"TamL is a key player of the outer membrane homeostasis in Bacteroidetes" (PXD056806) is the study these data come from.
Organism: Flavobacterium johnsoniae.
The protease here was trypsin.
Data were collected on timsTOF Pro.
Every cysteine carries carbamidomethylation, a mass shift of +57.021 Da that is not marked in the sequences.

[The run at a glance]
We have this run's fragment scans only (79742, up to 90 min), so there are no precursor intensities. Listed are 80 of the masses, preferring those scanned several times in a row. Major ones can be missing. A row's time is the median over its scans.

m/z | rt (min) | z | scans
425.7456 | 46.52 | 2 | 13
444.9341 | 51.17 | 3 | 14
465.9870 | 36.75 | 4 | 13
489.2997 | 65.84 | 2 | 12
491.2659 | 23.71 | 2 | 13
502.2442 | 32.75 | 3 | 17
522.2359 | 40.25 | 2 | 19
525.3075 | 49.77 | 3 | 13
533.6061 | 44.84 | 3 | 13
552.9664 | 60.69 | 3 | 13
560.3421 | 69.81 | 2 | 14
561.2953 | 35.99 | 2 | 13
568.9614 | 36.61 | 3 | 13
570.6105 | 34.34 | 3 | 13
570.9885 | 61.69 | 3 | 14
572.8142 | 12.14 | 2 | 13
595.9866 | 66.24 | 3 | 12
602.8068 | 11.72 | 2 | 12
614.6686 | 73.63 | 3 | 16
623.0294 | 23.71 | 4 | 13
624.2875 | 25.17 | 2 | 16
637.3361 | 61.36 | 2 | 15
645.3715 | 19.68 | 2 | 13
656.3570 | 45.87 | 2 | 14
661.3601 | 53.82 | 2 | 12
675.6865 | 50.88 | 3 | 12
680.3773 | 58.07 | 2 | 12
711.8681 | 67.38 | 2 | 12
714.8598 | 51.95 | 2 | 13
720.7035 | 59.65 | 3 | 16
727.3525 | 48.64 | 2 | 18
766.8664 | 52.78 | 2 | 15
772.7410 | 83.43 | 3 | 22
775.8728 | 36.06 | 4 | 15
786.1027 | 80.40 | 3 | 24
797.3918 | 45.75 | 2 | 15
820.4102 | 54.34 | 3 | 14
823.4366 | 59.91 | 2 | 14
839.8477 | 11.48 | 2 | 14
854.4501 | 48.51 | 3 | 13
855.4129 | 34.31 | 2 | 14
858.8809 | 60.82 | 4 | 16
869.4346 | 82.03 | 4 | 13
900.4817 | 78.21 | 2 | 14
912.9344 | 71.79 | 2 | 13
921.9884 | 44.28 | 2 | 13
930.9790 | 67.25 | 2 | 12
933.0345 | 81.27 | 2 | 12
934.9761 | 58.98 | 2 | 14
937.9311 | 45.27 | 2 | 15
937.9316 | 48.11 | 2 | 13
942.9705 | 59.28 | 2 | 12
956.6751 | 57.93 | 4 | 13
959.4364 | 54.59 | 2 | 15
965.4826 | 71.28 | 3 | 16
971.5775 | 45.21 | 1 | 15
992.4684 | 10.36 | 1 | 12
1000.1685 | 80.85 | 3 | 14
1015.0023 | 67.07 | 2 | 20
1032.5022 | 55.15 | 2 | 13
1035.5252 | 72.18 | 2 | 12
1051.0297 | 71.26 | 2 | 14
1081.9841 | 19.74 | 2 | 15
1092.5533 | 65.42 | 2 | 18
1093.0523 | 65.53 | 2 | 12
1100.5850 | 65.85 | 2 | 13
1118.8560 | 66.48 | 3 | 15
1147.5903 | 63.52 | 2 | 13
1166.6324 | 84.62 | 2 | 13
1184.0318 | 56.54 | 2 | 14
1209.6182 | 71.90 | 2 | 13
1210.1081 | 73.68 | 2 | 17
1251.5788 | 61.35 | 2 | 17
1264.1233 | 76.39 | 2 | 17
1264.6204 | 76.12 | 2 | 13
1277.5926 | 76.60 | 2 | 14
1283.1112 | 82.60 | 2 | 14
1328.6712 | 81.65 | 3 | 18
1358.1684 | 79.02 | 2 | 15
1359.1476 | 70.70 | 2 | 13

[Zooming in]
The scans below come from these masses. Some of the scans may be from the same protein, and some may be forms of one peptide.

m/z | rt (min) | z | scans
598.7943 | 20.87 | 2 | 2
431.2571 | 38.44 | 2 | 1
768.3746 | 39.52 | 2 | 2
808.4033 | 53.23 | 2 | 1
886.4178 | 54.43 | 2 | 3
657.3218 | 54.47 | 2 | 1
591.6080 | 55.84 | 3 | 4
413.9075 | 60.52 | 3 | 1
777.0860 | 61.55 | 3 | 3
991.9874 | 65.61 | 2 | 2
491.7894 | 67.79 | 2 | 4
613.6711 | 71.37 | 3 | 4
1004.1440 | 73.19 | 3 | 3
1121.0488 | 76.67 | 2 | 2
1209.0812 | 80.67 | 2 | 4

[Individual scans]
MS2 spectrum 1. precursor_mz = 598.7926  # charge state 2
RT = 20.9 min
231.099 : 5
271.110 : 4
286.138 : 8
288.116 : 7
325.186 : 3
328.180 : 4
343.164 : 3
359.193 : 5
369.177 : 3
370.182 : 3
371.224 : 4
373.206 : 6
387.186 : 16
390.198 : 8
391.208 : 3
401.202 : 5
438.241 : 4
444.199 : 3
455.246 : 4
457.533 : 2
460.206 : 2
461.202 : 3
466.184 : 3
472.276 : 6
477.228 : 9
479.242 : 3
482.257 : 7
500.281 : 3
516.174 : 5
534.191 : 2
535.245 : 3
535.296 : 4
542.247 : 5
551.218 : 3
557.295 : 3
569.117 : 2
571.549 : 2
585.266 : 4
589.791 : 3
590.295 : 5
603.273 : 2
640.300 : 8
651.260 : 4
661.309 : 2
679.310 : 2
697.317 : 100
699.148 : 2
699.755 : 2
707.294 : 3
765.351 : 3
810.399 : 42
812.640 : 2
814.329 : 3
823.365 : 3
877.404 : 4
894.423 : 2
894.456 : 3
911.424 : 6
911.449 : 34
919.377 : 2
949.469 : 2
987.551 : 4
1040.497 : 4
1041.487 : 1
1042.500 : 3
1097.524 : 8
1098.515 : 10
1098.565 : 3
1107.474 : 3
Explained peaks: int Q[+0.9840]T = 231.099 | b3+ = 286.138 | a4+ = 359.193 | b4-H2O+ = 369.177 | b4+ = 387.186 | y3+ = 390.198 | int GQ[+0.9840]TL = 401.202 | y4-NH3+ = 460.206 | a5+ = 472.276 | y4+ = 477.228 | b5-H2O+ = 482.257 | b5+ = 500.281 | b6+ = 557.295 | parent-H2O++ = 589.791 | y5+ = 640.300 | y6-H2O+ = 679.310 | y6+ = 697.317 | y7+ = 810.399 | y8-NH3+ = 894.423 | y8+ = 911.449 | y9+ = 1040.497 | y10+ = 1097.524
Assignment: VGQ[+0.9840]TLGYSNEK
Match confidence: very high
Competing matches: none found

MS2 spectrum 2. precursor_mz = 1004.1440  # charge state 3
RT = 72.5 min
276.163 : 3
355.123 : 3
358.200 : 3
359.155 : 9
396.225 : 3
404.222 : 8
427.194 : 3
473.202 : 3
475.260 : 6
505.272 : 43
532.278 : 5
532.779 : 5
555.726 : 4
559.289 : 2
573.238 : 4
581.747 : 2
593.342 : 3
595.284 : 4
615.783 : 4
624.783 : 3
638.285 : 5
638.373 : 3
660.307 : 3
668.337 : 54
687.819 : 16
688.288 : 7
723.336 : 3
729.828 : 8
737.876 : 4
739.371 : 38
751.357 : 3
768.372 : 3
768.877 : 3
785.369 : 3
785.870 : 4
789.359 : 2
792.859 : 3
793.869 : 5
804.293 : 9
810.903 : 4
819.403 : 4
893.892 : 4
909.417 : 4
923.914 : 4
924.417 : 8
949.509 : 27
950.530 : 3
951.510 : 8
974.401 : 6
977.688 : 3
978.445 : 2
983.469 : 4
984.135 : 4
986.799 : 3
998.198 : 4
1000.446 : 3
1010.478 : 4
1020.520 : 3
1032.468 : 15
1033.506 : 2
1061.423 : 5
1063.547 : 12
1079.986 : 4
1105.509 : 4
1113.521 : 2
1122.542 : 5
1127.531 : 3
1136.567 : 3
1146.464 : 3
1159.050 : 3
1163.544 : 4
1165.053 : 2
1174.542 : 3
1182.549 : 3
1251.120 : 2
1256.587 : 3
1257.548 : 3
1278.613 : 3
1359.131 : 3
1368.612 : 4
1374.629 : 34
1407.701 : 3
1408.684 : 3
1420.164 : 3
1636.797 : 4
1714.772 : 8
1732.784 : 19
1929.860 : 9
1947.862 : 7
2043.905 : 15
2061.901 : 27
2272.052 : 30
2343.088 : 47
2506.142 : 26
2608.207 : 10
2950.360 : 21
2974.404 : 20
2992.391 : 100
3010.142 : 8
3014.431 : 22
Explained peaks: y2+ = 276.163 | int TQE = 359.155 | int NPLA = 396.225 | y3+ = 404.222 | int NTNP = 427.194 | int TQEN = 473.202 | y8++ = 475.260 | y4+ = 505.272 | y9++ = 532.278 | y9++ isotope = 532.779 | b11-NH3++ = 573.238 | b11++ = 581.747 | b12++ = 638.285 | y5+ = 668.337 | b13++ = 687.819 | b14-NH3++ = 729.828 | y6+ = 739.371 | y13++ = 768.372 | y13++ isotope = 768.877 | b15-NH3++ = 793.869 | b7+ = 804.293 | b17++ = 923.914 | b17++ isotope = 924.417 | y8+ = 949.509 | b9+ = 974.401 | b10+ = 1061.423 | y9+ = 1063.547 | b20++ = 1079.986 | b21-H2O++ = 1127.531 | b22-NH3++ = 1163.544 | b12-H2O+ = 1257.548 | b25-H2O++ = 1359.131 | b13+ = 1374.629 | y12+ = 1407.701 | y14+ = 1636.797 | b16-H2O+ = 1714.772 | b16+ = 1732.784 | b18-H2O+ = 1929.860 | b18+ = 1947.862 | b19-H2O+ = 2043.905 | b19+ = 2061.901 | b21+ = 2272.052 | b22+ = 2343.088 | b23+ = 2506.142
Assignment: DAN[-17.0265]GHYYGISTIVTQENTNPLAYTQTR
Match confidence: moderate
Competing matches: none found

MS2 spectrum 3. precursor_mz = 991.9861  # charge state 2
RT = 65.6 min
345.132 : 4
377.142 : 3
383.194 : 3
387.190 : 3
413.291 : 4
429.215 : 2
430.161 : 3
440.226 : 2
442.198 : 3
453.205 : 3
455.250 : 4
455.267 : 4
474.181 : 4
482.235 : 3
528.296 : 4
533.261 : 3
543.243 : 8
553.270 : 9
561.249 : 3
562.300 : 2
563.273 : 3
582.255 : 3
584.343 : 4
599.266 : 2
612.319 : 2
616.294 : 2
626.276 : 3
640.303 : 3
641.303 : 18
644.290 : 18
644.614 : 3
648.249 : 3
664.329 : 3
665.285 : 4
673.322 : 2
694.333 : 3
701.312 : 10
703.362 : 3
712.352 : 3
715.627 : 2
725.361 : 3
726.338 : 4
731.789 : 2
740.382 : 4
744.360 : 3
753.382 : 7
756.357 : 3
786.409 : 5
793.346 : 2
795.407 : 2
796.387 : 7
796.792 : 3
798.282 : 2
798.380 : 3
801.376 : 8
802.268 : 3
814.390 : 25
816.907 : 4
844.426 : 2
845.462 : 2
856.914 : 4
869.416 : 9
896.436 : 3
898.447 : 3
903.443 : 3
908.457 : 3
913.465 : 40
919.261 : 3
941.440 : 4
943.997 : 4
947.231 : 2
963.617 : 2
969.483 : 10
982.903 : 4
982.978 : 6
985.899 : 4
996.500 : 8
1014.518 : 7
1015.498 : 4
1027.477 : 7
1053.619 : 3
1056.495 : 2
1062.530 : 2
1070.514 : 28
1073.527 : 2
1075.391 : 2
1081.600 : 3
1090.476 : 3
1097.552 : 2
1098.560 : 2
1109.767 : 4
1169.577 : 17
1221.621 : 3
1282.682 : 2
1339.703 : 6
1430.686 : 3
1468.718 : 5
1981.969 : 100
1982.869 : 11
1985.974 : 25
Explained peaks: b4+ = 387.190 | int DQEG = 430.161 | int TDQE = 474.181 | y4+ = 553.270 | a6+ = 616.294 | b6-H2O+ = 626.276 | y5+ = 640.303 | b6+ = 644.290 | b7+ = 701.312 | y6+ = 753.382 | b8-H2O+ = 796.387 | b8+ = 814.390 | b9-NH3+ = 896.436 | b9+ = 913.465 | y8+ = 969.483 | parent-H2O++ = 982.978 | b10-H2O+ = 996.500 | b10+ = 1014.518 | y9+ = 1070.514 | b11-H2O+ = 1097.552 | b11-H2O+ isotope = 1098.560 | y10+ = 1169.577 | y11+ = 1282.682 | y12+ = 1339.703 | b14+ = 1430.686 | y13+ = 1468.718
Assignment: GITDQEGIVTTDISNYTR
Match confidence: very high
Competing matches: none found

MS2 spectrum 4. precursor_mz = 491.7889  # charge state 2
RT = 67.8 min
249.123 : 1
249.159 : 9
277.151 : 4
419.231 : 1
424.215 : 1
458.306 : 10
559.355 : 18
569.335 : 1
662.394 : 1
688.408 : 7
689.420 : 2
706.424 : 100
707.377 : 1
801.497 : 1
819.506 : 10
Explained peaks: int FT = 249.123 | a2+ = 249.159 | b2+ = 277.151 | b3+ = 424.215 | y4+ = 458.306 | y5+ = 559.355 | y6-H2O+ = 688.408 | y6+ = 706.424 | y7-H2O+ = 801.497 | y7+ = 819.506
Assignment: YIFTGIIR
Match confidence: very high
Competing matches: none found

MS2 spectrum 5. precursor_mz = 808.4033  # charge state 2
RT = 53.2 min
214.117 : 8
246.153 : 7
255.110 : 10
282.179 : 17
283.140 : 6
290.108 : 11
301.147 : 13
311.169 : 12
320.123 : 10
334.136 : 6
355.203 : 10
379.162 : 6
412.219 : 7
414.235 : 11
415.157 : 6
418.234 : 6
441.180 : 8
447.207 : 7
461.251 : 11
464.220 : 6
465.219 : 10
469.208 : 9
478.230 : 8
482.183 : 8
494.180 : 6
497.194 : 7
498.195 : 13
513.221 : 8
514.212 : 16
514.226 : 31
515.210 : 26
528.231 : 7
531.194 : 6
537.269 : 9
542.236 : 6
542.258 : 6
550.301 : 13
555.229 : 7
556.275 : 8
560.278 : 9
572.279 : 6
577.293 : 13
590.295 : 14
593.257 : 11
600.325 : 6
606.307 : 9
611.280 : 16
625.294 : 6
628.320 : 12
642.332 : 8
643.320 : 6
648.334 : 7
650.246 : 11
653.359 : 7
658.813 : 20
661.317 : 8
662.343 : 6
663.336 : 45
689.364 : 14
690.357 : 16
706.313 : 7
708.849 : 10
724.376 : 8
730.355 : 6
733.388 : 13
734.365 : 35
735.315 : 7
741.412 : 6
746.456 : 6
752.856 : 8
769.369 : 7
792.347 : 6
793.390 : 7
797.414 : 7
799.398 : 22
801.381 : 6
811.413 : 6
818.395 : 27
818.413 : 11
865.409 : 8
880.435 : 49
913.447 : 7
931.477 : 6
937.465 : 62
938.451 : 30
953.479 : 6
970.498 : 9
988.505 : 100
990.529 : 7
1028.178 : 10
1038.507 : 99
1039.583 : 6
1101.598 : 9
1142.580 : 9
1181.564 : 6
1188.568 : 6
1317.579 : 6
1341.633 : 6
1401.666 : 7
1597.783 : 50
Explained peaks: no assignments
Assignment: not identified

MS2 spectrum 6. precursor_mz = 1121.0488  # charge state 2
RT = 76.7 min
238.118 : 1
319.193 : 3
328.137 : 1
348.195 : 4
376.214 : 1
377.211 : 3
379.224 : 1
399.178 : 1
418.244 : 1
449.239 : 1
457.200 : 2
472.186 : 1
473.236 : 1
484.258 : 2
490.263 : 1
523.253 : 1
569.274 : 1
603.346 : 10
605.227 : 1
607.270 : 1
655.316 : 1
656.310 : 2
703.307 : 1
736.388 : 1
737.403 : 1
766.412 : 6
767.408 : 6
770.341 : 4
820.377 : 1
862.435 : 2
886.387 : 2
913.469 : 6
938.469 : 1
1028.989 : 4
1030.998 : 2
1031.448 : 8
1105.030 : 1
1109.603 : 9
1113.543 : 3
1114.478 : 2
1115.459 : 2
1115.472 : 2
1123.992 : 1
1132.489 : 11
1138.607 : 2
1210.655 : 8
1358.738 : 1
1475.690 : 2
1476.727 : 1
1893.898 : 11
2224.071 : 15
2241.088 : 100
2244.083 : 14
Explained peaks: y3+ = 319.193 | b3+ = 348.195 | y4+ = 376.214 | y5-NH3+ = 473.236 | y5+ = 490.263 | y6+ = 603.346 | b6+ = 655.316 | y13++ = 736.388 | y7+ = 766.412 | b7+ = 770.341 | y8+ = 913.469 | y18++ = 1028.989 | b9+ = 1031.448 | y10+ = 1109.603 | b10-H2O+ = 1114.478 | b10-NH3+ = 1115.472 | b10+ = 1132.489 | y11+ = 1210.655 | b13+ = 1475.690 | y17+ = 1893.898 | parent+ = 2241.088
Assignment: LAYYGSDNFTPVFYLNGATK
Match confidence: very high
Competing matches: none found

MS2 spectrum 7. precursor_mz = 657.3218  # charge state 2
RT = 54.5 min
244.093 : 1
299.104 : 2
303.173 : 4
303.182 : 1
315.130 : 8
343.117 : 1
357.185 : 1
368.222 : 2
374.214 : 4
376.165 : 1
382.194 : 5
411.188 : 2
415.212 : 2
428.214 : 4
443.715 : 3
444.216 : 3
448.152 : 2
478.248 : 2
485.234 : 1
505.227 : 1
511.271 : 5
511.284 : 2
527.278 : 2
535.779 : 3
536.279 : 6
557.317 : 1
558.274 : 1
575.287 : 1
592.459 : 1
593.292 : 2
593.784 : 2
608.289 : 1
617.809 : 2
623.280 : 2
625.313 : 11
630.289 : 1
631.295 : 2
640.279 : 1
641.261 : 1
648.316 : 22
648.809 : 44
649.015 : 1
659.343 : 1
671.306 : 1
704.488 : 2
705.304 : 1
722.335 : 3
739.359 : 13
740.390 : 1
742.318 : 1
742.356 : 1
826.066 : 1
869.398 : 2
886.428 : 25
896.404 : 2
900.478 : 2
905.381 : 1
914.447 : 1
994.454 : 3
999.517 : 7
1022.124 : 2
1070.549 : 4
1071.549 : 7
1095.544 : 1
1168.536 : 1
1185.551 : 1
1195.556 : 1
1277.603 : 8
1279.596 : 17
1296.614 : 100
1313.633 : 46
Explained peaks: b2+ = 244.093 | y2+ = 303.182 | b3+ = 315.130 | y3-NH3+ = 357.185 | y3+ = 374.214 | b4-NH3+ = 411.188 | b4+ = 428.214 | y7++ = 443.715 | y4+ = 511.271 | y9++ = 535.779 | b5+ = 575.287 | y10++ = 593.292 | y5-NH3+ = 608.289 | y5+ = 625.313 | parent-H2O++ = 648.316 | parent-NH3++ = 648.809 | y6-NH3+ = 722.335 | y6+ = 739.359 | y7-NH3+ = 869.398 | y7+ = 886.428 | y8+ = 999.517 | y9+ = 1070.549 | parent+ = 1313.633
Assignment: QDAIFNNHAQR
Match confidence: very high
Competing matches: none found

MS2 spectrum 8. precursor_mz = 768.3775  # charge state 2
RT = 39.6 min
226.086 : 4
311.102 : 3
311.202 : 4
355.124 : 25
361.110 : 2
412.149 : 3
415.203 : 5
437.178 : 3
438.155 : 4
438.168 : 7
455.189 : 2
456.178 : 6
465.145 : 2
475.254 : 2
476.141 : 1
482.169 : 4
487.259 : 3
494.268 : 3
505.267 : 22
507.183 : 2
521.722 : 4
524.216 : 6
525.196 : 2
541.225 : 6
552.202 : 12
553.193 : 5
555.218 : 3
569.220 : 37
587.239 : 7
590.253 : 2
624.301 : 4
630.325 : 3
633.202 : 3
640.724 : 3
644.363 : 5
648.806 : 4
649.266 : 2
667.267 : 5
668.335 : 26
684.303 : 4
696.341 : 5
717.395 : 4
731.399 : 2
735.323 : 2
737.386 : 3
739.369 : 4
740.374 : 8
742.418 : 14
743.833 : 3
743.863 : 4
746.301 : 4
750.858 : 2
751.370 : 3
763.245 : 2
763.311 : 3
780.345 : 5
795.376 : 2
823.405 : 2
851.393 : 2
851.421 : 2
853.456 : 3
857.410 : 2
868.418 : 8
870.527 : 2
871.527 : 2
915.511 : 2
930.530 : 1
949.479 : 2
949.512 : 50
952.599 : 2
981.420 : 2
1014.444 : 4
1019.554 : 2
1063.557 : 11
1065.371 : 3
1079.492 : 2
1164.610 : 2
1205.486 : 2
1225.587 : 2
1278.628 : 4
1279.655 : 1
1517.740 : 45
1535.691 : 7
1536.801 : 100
Explained peaks: b3-NH3+ = 355.124 | b4-H2O+ = 455.189 | b4-NH3+ = 456.178 | y8++ = 475.254 | y4-H2O+ = 487.259 | y4+ = 505.267 | b5-H2O+ = 569.220 | b5+ = 587.239 | b6-NH3+ = 667.267 | y5+ = 668.335 | b6+ = 684.303 | y6+ = 739.369 | b7-NH3+ = 780.345 | b8-NH3+ = 851.393 | b8+ = 868.418 | y8+ = 949.512 | b9-NH3+ = 1014.444 | y9+ = 1063.557 | y10+ = 1164.610 | y11+ = 1278.628
Assignment: QENTNPLAYTQTR
Match confidence: very high
Competing matches: none found

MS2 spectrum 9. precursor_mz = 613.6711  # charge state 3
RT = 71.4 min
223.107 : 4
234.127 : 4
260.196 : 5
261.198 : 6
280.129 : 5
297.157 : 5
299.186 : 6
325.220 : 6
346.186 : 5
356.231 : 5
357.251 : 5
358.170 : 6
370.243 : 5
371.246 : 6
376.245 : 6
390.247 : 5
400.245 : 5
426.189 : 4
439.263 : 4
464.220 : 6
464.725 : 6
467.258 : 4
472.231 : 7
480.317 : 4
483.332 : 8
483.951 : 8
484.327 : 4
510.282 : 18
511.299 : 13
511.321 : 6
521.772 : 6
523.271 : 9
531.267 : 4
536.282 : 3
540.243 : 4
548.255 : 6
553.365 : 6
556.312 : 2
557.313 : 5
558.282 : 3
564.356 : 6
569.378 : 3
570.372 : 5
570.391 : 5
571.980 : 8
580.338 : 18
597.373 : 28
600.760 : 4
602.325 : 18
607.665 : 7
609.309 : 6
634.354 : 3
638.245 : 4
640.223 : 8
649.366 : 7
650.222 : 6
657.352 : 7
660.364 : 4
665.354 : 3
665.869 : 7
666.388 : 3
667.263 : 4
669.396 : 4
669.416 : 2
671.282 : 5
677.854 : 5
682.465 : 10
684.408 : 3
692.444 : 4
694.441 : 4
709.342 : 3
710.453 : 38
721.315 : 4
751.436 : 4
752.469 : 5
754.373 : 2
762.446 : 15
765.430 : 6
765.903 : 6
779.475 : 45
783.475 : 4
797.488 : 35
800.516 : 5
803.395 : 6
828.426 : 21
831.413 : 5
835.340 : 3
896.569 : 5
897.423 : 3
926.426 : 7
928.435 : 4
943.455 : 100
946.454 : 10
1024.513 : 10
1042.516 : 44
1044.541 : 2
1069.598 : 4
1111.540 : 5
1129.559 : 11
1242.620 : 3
Explained peaks: y2+ = 260.196 | b6++ = 299.186 | b4+ = 370.243 | b8-H2O++ = 390.247 | y8++ = 472.231 | b5+ = 483.332 | y4+ = 510.282 | y9++ = 521.772 | a6+ = 569.378 | b6-NH3+ = 580.338 | b6+ = 597.373 | parent-H2O+++ = 607.665 | y5+ = 657.352 | b13++ = 665.354 | b7-H2O+ = 692.444 | b7+ = 710.453 | y6-NH3+ = 754.373 | b8-H2O+ = 779.475 | b8+ = 797.488 | y7+ = 828.426 | b9+ = 896.569 | y8-NH3+ = 926.426 | y8+ = 943.455 | y9-H2O+ = 1024.513 | y9+ = 1042.516 | y10-H2O+ = 1111.540 | y10+ = 1129.559 | y11+ = 1242.620
Assignment: KIGALNLSVN[+0.9840]GNFSYIK
Match confidence: very high
Competing matches: none found

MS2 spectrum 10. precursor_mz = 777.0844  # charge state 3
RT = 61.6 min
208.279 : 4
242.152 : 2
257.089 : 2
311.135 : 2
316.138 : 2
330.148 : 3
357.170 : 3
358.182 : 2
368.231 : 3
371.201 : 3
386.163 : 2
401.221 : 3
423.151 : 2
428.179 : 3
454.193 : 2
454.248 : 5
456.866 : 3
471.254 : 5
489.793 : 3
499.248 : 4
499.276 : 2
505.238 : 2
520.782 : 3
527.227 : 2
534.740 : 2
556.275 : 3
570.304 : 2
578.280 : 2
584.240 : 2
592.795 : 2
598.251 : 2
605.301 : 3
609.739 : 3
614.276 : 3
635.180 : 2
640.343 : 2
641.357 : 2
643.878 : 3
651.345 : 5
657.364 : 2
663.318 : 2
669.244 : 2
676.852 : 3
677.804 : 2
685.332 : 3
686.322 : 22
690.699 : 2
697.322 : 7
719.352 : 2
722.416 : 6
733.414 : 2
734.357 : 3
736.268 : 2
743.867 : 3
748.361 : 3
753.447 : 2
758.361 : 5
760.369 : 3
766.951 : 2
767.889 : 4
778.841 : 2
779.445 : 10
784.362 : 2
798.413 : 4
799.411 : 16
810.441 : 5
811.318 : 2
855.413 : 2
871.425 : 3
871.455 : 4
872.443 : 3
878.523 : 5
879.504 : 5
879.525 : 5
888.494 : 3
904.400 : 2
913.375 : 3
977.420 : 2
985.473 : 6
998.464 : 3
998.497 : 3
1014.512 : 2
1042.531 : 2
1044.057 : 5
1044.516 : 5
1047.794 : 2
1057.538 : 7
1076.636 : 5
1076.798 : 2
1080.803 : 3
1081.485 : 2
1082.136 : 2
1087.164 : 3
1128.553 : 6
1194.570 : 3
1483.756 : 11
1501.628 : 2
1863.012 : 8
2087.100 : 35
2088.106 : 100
Explained peaks: b2+ = 242.152 | y12-H2O++ = 643.878 | y6+ = 722.416 | y14++ = 766.951 | y7+ = 779.445 | y8+ = 878.523 | y8+ isotope = 879.525 | y10+ = 1076.636 | y19+ = 2088.106
Assignment: LQPESQNLN[+0.9840]EVVVVGYGVQKK
Match confidence: very low
Competing matches: LQPESQN[+0.9840]LNEVVVVGYGVQKK [very low]

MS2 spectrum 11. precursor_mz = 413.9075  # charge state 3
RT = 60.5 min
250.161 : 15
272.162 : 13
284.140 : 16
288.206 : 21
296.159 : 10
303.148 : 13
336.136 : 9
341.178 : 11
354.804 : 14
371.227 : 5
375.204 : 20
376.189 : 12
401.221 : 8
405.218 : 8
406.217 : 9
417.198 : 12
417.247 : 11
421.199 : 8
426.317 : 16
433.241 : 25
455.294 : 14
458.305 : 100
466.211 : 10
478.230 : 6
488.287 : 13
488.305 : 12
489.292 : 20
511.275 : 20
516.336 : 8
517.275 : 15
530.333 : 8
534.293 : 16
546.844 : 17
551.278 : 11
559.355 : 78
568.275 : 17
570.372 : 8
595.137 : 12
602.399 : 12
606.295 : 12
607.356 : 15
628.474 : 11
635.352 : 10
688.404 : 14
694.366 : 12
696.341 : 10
Relative to scan 4, this peptide measures about 257.14 Da heavier. Recurring here: that scan's y4+ and y5+. Shifted by that mass: scan 4's b2+ to 534.293 (b4+ here).
Explained peaks: int TGI = 272.162 | y2+ = 288.206 | b5++ = 341.178 | y4+ = 458.305 | b4-NH3+ = 517.275 | b4+ = 534.293 | y5+ = 559.355 | y6-H2O+ = 688.404
Assignment: EKYIFTGIIR
Match confidence: high
Competing matches: none found

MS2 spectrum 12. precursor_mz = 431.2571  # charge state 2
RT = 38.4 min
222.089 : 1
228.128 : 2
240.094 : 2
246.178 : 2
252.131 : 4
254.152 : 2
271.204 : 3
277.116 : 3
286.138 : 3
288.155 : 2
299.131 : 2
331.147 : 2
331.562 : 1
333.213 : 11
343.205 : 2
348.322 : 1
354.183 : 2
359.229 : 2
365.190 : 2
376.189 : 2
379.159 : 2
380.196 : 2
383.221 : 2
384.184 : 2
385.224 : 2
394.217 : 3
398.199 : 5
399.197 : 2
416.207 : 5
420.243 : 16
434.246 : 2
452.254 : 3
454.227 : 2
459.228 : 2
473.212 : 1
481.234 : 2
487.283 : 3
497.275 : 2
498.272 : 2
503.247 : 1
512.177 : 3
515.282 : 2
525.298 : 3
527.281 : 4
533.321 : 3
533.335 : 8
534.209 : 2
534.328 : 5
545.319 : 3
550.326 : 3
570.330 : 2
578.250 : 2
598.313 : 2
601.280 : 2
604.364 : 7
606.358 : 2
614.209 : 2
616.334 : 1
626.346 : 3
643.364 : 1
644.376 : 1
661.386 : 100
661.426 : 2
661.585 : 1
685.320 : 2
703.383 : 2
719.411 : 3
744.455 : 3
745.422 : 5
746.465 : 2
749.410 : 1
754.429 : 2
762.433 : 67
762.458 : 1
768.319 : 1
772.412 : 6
Explained peaks: y2+ = 246.178 | int ISS = 288.155 | y3+ = 333.213 | y4+ = 420.243 | y5+ = 533.335 | b7-H2O+ = 598.313 | y6+ = 604.364 | b7+ = 616.334 | y7+ = 661.386 | y8+ = 762.433
Assignment: VTGAISSVK
Match confidence: very high
Competing matches: none found

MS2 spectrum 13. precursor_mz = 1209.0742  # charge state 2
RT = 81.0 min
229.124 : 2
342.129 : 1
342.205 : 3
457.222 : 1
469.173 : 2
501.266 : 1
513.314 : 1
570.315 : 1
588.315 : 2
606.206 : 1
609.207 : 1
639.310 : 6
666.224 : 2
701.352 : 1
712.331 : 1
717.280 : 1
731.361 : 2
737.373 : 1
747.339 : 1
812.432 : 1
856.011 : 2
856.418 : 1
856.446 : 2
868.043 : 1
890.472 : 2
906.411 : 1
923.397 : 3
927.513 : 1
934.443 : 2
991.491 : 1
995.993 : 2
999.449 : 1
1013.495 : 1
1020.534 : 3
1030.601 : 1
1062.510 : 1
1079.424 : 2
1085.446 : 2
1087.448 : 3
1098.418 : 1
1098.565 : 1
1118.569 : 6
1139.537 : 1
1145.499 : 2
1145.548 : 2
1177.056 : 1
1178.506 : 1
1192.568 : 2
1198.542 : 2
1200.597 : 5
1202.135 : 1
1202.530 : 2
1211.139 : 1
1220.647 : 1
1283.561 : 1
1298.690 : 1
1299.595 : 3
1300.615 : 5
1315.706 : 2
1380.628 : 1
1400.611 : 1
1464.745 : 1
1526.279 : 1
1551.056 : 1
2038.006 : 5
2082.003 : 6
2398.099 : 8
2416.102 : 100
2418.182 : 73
Explained peaks: b3+ = 342.205 | b5+ = 570.315 | y6+ = 639.310 | b8+ = 856.446 | y10+ = 1085.446 | b10+ = 1118.569 | y11+ = 1198.542 | y12+ = 1299.595 | y13-H2O+ = 1380.628
Assignment: IDLLDASQYVTIMN[+0.9840]EAYTNGGK
Match confidence: low
Competing matches: none found

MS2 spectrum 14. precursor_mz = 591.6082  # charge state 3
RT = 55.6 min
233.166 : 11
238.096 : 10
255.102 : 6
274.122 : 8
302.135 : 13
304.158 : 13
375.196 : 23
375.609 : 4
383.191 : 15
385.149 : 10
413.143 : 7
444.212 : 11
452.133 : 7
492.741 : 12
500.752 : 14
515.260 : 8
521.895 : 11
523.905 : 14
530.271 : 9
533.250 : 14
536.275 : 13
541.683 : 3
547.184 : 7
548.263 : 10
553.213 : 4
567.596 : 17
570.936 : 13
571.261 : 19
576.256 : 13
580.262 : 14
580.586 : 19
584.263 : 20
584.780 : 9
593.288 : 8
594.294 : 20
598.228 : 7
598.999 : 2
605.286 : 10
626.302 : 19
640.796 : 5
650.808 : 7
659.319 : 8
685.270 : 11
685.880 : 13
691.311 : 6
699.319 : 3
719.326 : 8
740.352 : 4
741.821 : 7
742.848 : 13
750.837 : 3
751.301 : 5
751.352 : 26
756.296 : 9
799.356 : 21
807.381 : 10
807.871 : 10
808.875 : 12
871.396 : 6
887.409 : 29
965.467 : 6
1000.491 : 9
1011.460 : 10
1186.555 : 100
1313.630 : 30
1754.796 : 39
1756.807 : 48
Explained peaks: y2+ = 304.158 | y3+ = 375.196 | y7++ = 444.212 | y8++ = 500.752 | y9++ = 536.275 | y10-H2O++ = 584.780 | y5+ = 626.302 | b6-NH3+ = 685.270 | b12-NH3++ = 691.311 | y6+ = 740.352 | b7-NH3+ = 756.296 | y13-NH3++ = 799.356 | y13++ = 807.871 | y7+ = 887.409 | y8+ = 1000.491 | y10+ = 1186.555
Assignment: GTNWQDAIFNNHAQ[+0.9840]R
Match confidence: high
Competing matches: none found

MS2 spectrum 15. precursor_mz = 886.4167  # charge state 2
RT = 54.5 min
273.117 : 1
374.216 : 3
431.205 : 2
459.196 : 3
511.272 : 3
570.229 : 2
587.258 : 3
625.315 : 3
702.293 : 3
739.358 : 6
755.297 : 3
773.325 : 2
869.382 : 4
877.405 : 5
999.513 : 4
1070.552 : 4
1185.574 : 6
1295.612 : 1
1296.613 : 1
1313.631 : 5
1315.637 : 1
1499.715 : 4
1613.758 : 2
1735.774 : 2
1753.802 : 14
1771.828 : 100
Relative to scan 14, this peptide measures about 0.98 Da lighter. Shifted by that mass: that scan's y3+ to 374.216, y5+ to 625.315, y6+ to 739.358, y8+ to 999.513, y10+ to 1185.574.
Explained peaks: b3+ = 273.117 | y3+ = 374.216 | a4+ = 431.205 | b4+ = 459.196 | y4+ = 511.272 | b5-NH3+ = 570.229 | b5+ = 587.258 | y5+ = 625.315 | b6+ = 702.293 | y6+ = 739.358 | b7+ = 773.325 | b8-NH3+ = 869.382 | parent-H2O++ = 877.405 | y8+ = 999.513 | y9+ = 1070.552 | y10+ = 1185.574 | y11-H2O+ = 1295.612 | y11-NH3+ = 1296.613 | y11+ = 1313.631 | y12+ = 1499.715 | y13+ = 1613.758 | parent+ = 1771.828
Assignment: GTNWQDAIFNNHAQR
Match confidence: very high
Competing matches: none found

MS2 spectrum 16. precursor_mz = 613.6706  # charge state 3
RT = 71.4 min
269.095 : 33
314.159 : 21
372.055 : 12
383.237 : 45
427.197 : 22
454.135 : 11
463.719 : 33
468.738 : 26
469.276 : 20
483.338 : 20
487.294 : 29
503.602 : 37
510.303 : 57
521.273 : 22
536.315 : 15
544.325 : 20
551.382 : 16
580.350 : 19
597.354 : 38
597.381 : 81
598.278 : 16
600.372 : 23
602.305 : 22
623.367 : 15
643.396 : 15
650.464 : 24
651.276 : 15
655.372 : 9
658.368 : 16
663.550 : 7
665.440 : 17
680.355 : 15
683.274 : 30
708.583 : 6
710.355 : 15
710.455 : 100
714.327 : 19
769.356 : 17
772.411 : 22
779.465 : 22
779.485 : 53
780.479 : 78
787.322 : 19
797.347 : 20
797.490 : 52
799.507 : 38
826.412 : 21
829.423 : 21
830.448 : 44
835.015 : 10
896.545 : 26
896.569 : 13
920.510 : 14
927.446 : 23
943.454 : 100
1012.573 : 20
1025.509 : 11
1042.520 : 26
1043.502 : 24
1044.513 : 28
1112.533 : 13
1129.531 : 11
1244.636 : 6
Same precursor as scan 9 and at about the same time. A modification may sit on another residue here, which would move the fragments between the two sites. Recurring here: scan 9's b5+, b6+, b7+, b8+, y8+ and y9+.
Explained peaks: y8-NH3++ = 463.719 | b5+ = 483.338 | b6-NH3+ = 580.350 | b6+ = 597.381 | b7+ = 710.455 | b8-H2O+ = 779.485 | b8+ = 797.490 | y7+ = 829.423 | b9+ = 896.545 | y8+ = 943.454 | y9-NH3+ = 1025.509 | y9+ = 1042.520 | y10-NH3+ = 1112.533 | y10+ = 1129.531
Assignment: KIGALNLSVNGN[+0.9840]FSYIK
Match confidence: low
Competing matches: KIGALNLSVN[+0.9840]GNFSYIK [very low]

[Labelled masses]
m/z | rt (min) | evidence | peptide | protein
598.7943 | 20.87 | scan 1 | VGQ[+0.9840]TLGYSNEK | TonB-linked outer membrane protein, SusC/RagA family (A0A1M5GE35)
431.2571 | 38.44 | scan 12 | VTGAISSVK | TonB-linked outer membrane protein, SusC/RagA family (A0A1M5GE35)
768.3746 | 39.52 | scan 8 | QENTNPLAYTQTR | TonB-linked outer membrane protein, SusC/RagA family (A0A1M5GE35)
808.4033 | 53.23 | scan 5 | unassigned | -
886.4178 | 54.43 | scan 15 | GTNWQDAIFNNHAQR | TonB-linked outer membrane protein, SusC/RagA family (A0A1M5GE35)
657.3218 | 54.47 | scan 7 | QDAIFNNHAQR | TonB-linked outer membrane protein, SusC/RagA family (A0A1M5GE35)
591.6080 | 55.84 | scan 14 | GTNWQDAIFNNHAQ[+0.9840]R | TonB-linked outer membrane protein, SusC/RagA family (A0A1M5GE35)
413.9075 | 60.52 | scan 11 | EKYIFTGIIR | TonB-linked outer membrane protein, SusC/RagA family (A0A1M5GE35)
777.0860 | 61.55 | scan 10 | LQPESQNLN[+0.9840]EVVVVGYGVQKK (only a guess) | TonB-linked outer membrane protein, SusC/RagA family (A0A1M5GE35), if the peptide is right
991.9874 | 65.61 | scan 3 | GITDQEGIVTTDISNYTR | TonB-linked outer membrane protein, SusC/RagA family (A0A1M5GE35)
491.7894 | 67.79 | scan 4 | YIFTGIIR | TonB-linked outer membrane protein, SusC/RagA family (A0A1M5GE35)
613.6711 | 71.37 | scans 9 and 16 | KIGALNLSVN[+0.9840]GNFSYIK | TonB-linked outer membrane protein, SusC/RagA family (A0A1M5GE35)
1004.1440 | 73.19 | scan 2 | DAN[-17.0265]GHYYGISTIVTQENTNPLAYTQTR (uncertain) | TonB-linked outer membrane protein, SusC/RagA family (A0A1M5GE35), if the peptide is right
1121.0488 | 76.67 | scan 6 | LAYYGSDNFTPVFYLNGATK | TonB-linked outer membrane protein, SusC/RagA family (A0A1M5GE35)
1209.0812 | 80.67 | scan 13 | IDLLDASQYVTIMN[+0.9840]EAYTNGGK (uncertain) | TonB-linked outer membrane protein, SusC/RagA family (A0A1M5GE35), if the peptide is right

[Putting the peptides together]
- Scans 1, 3, 4, 6, 7, 8, 9, 11, 12, 14, 15 and 16: 10 peptides of TonB-linked outer membrane protein, SusC/RagA family (SAMN05444388_101374, A0A1M5GE35). These scans cover residues 118-126, 292-306, 327-344, 361-371, 434-446, 480-499, 602-611 and 771-787 of its 1049 residues. Scans 2, 10 and 13 may belong here too.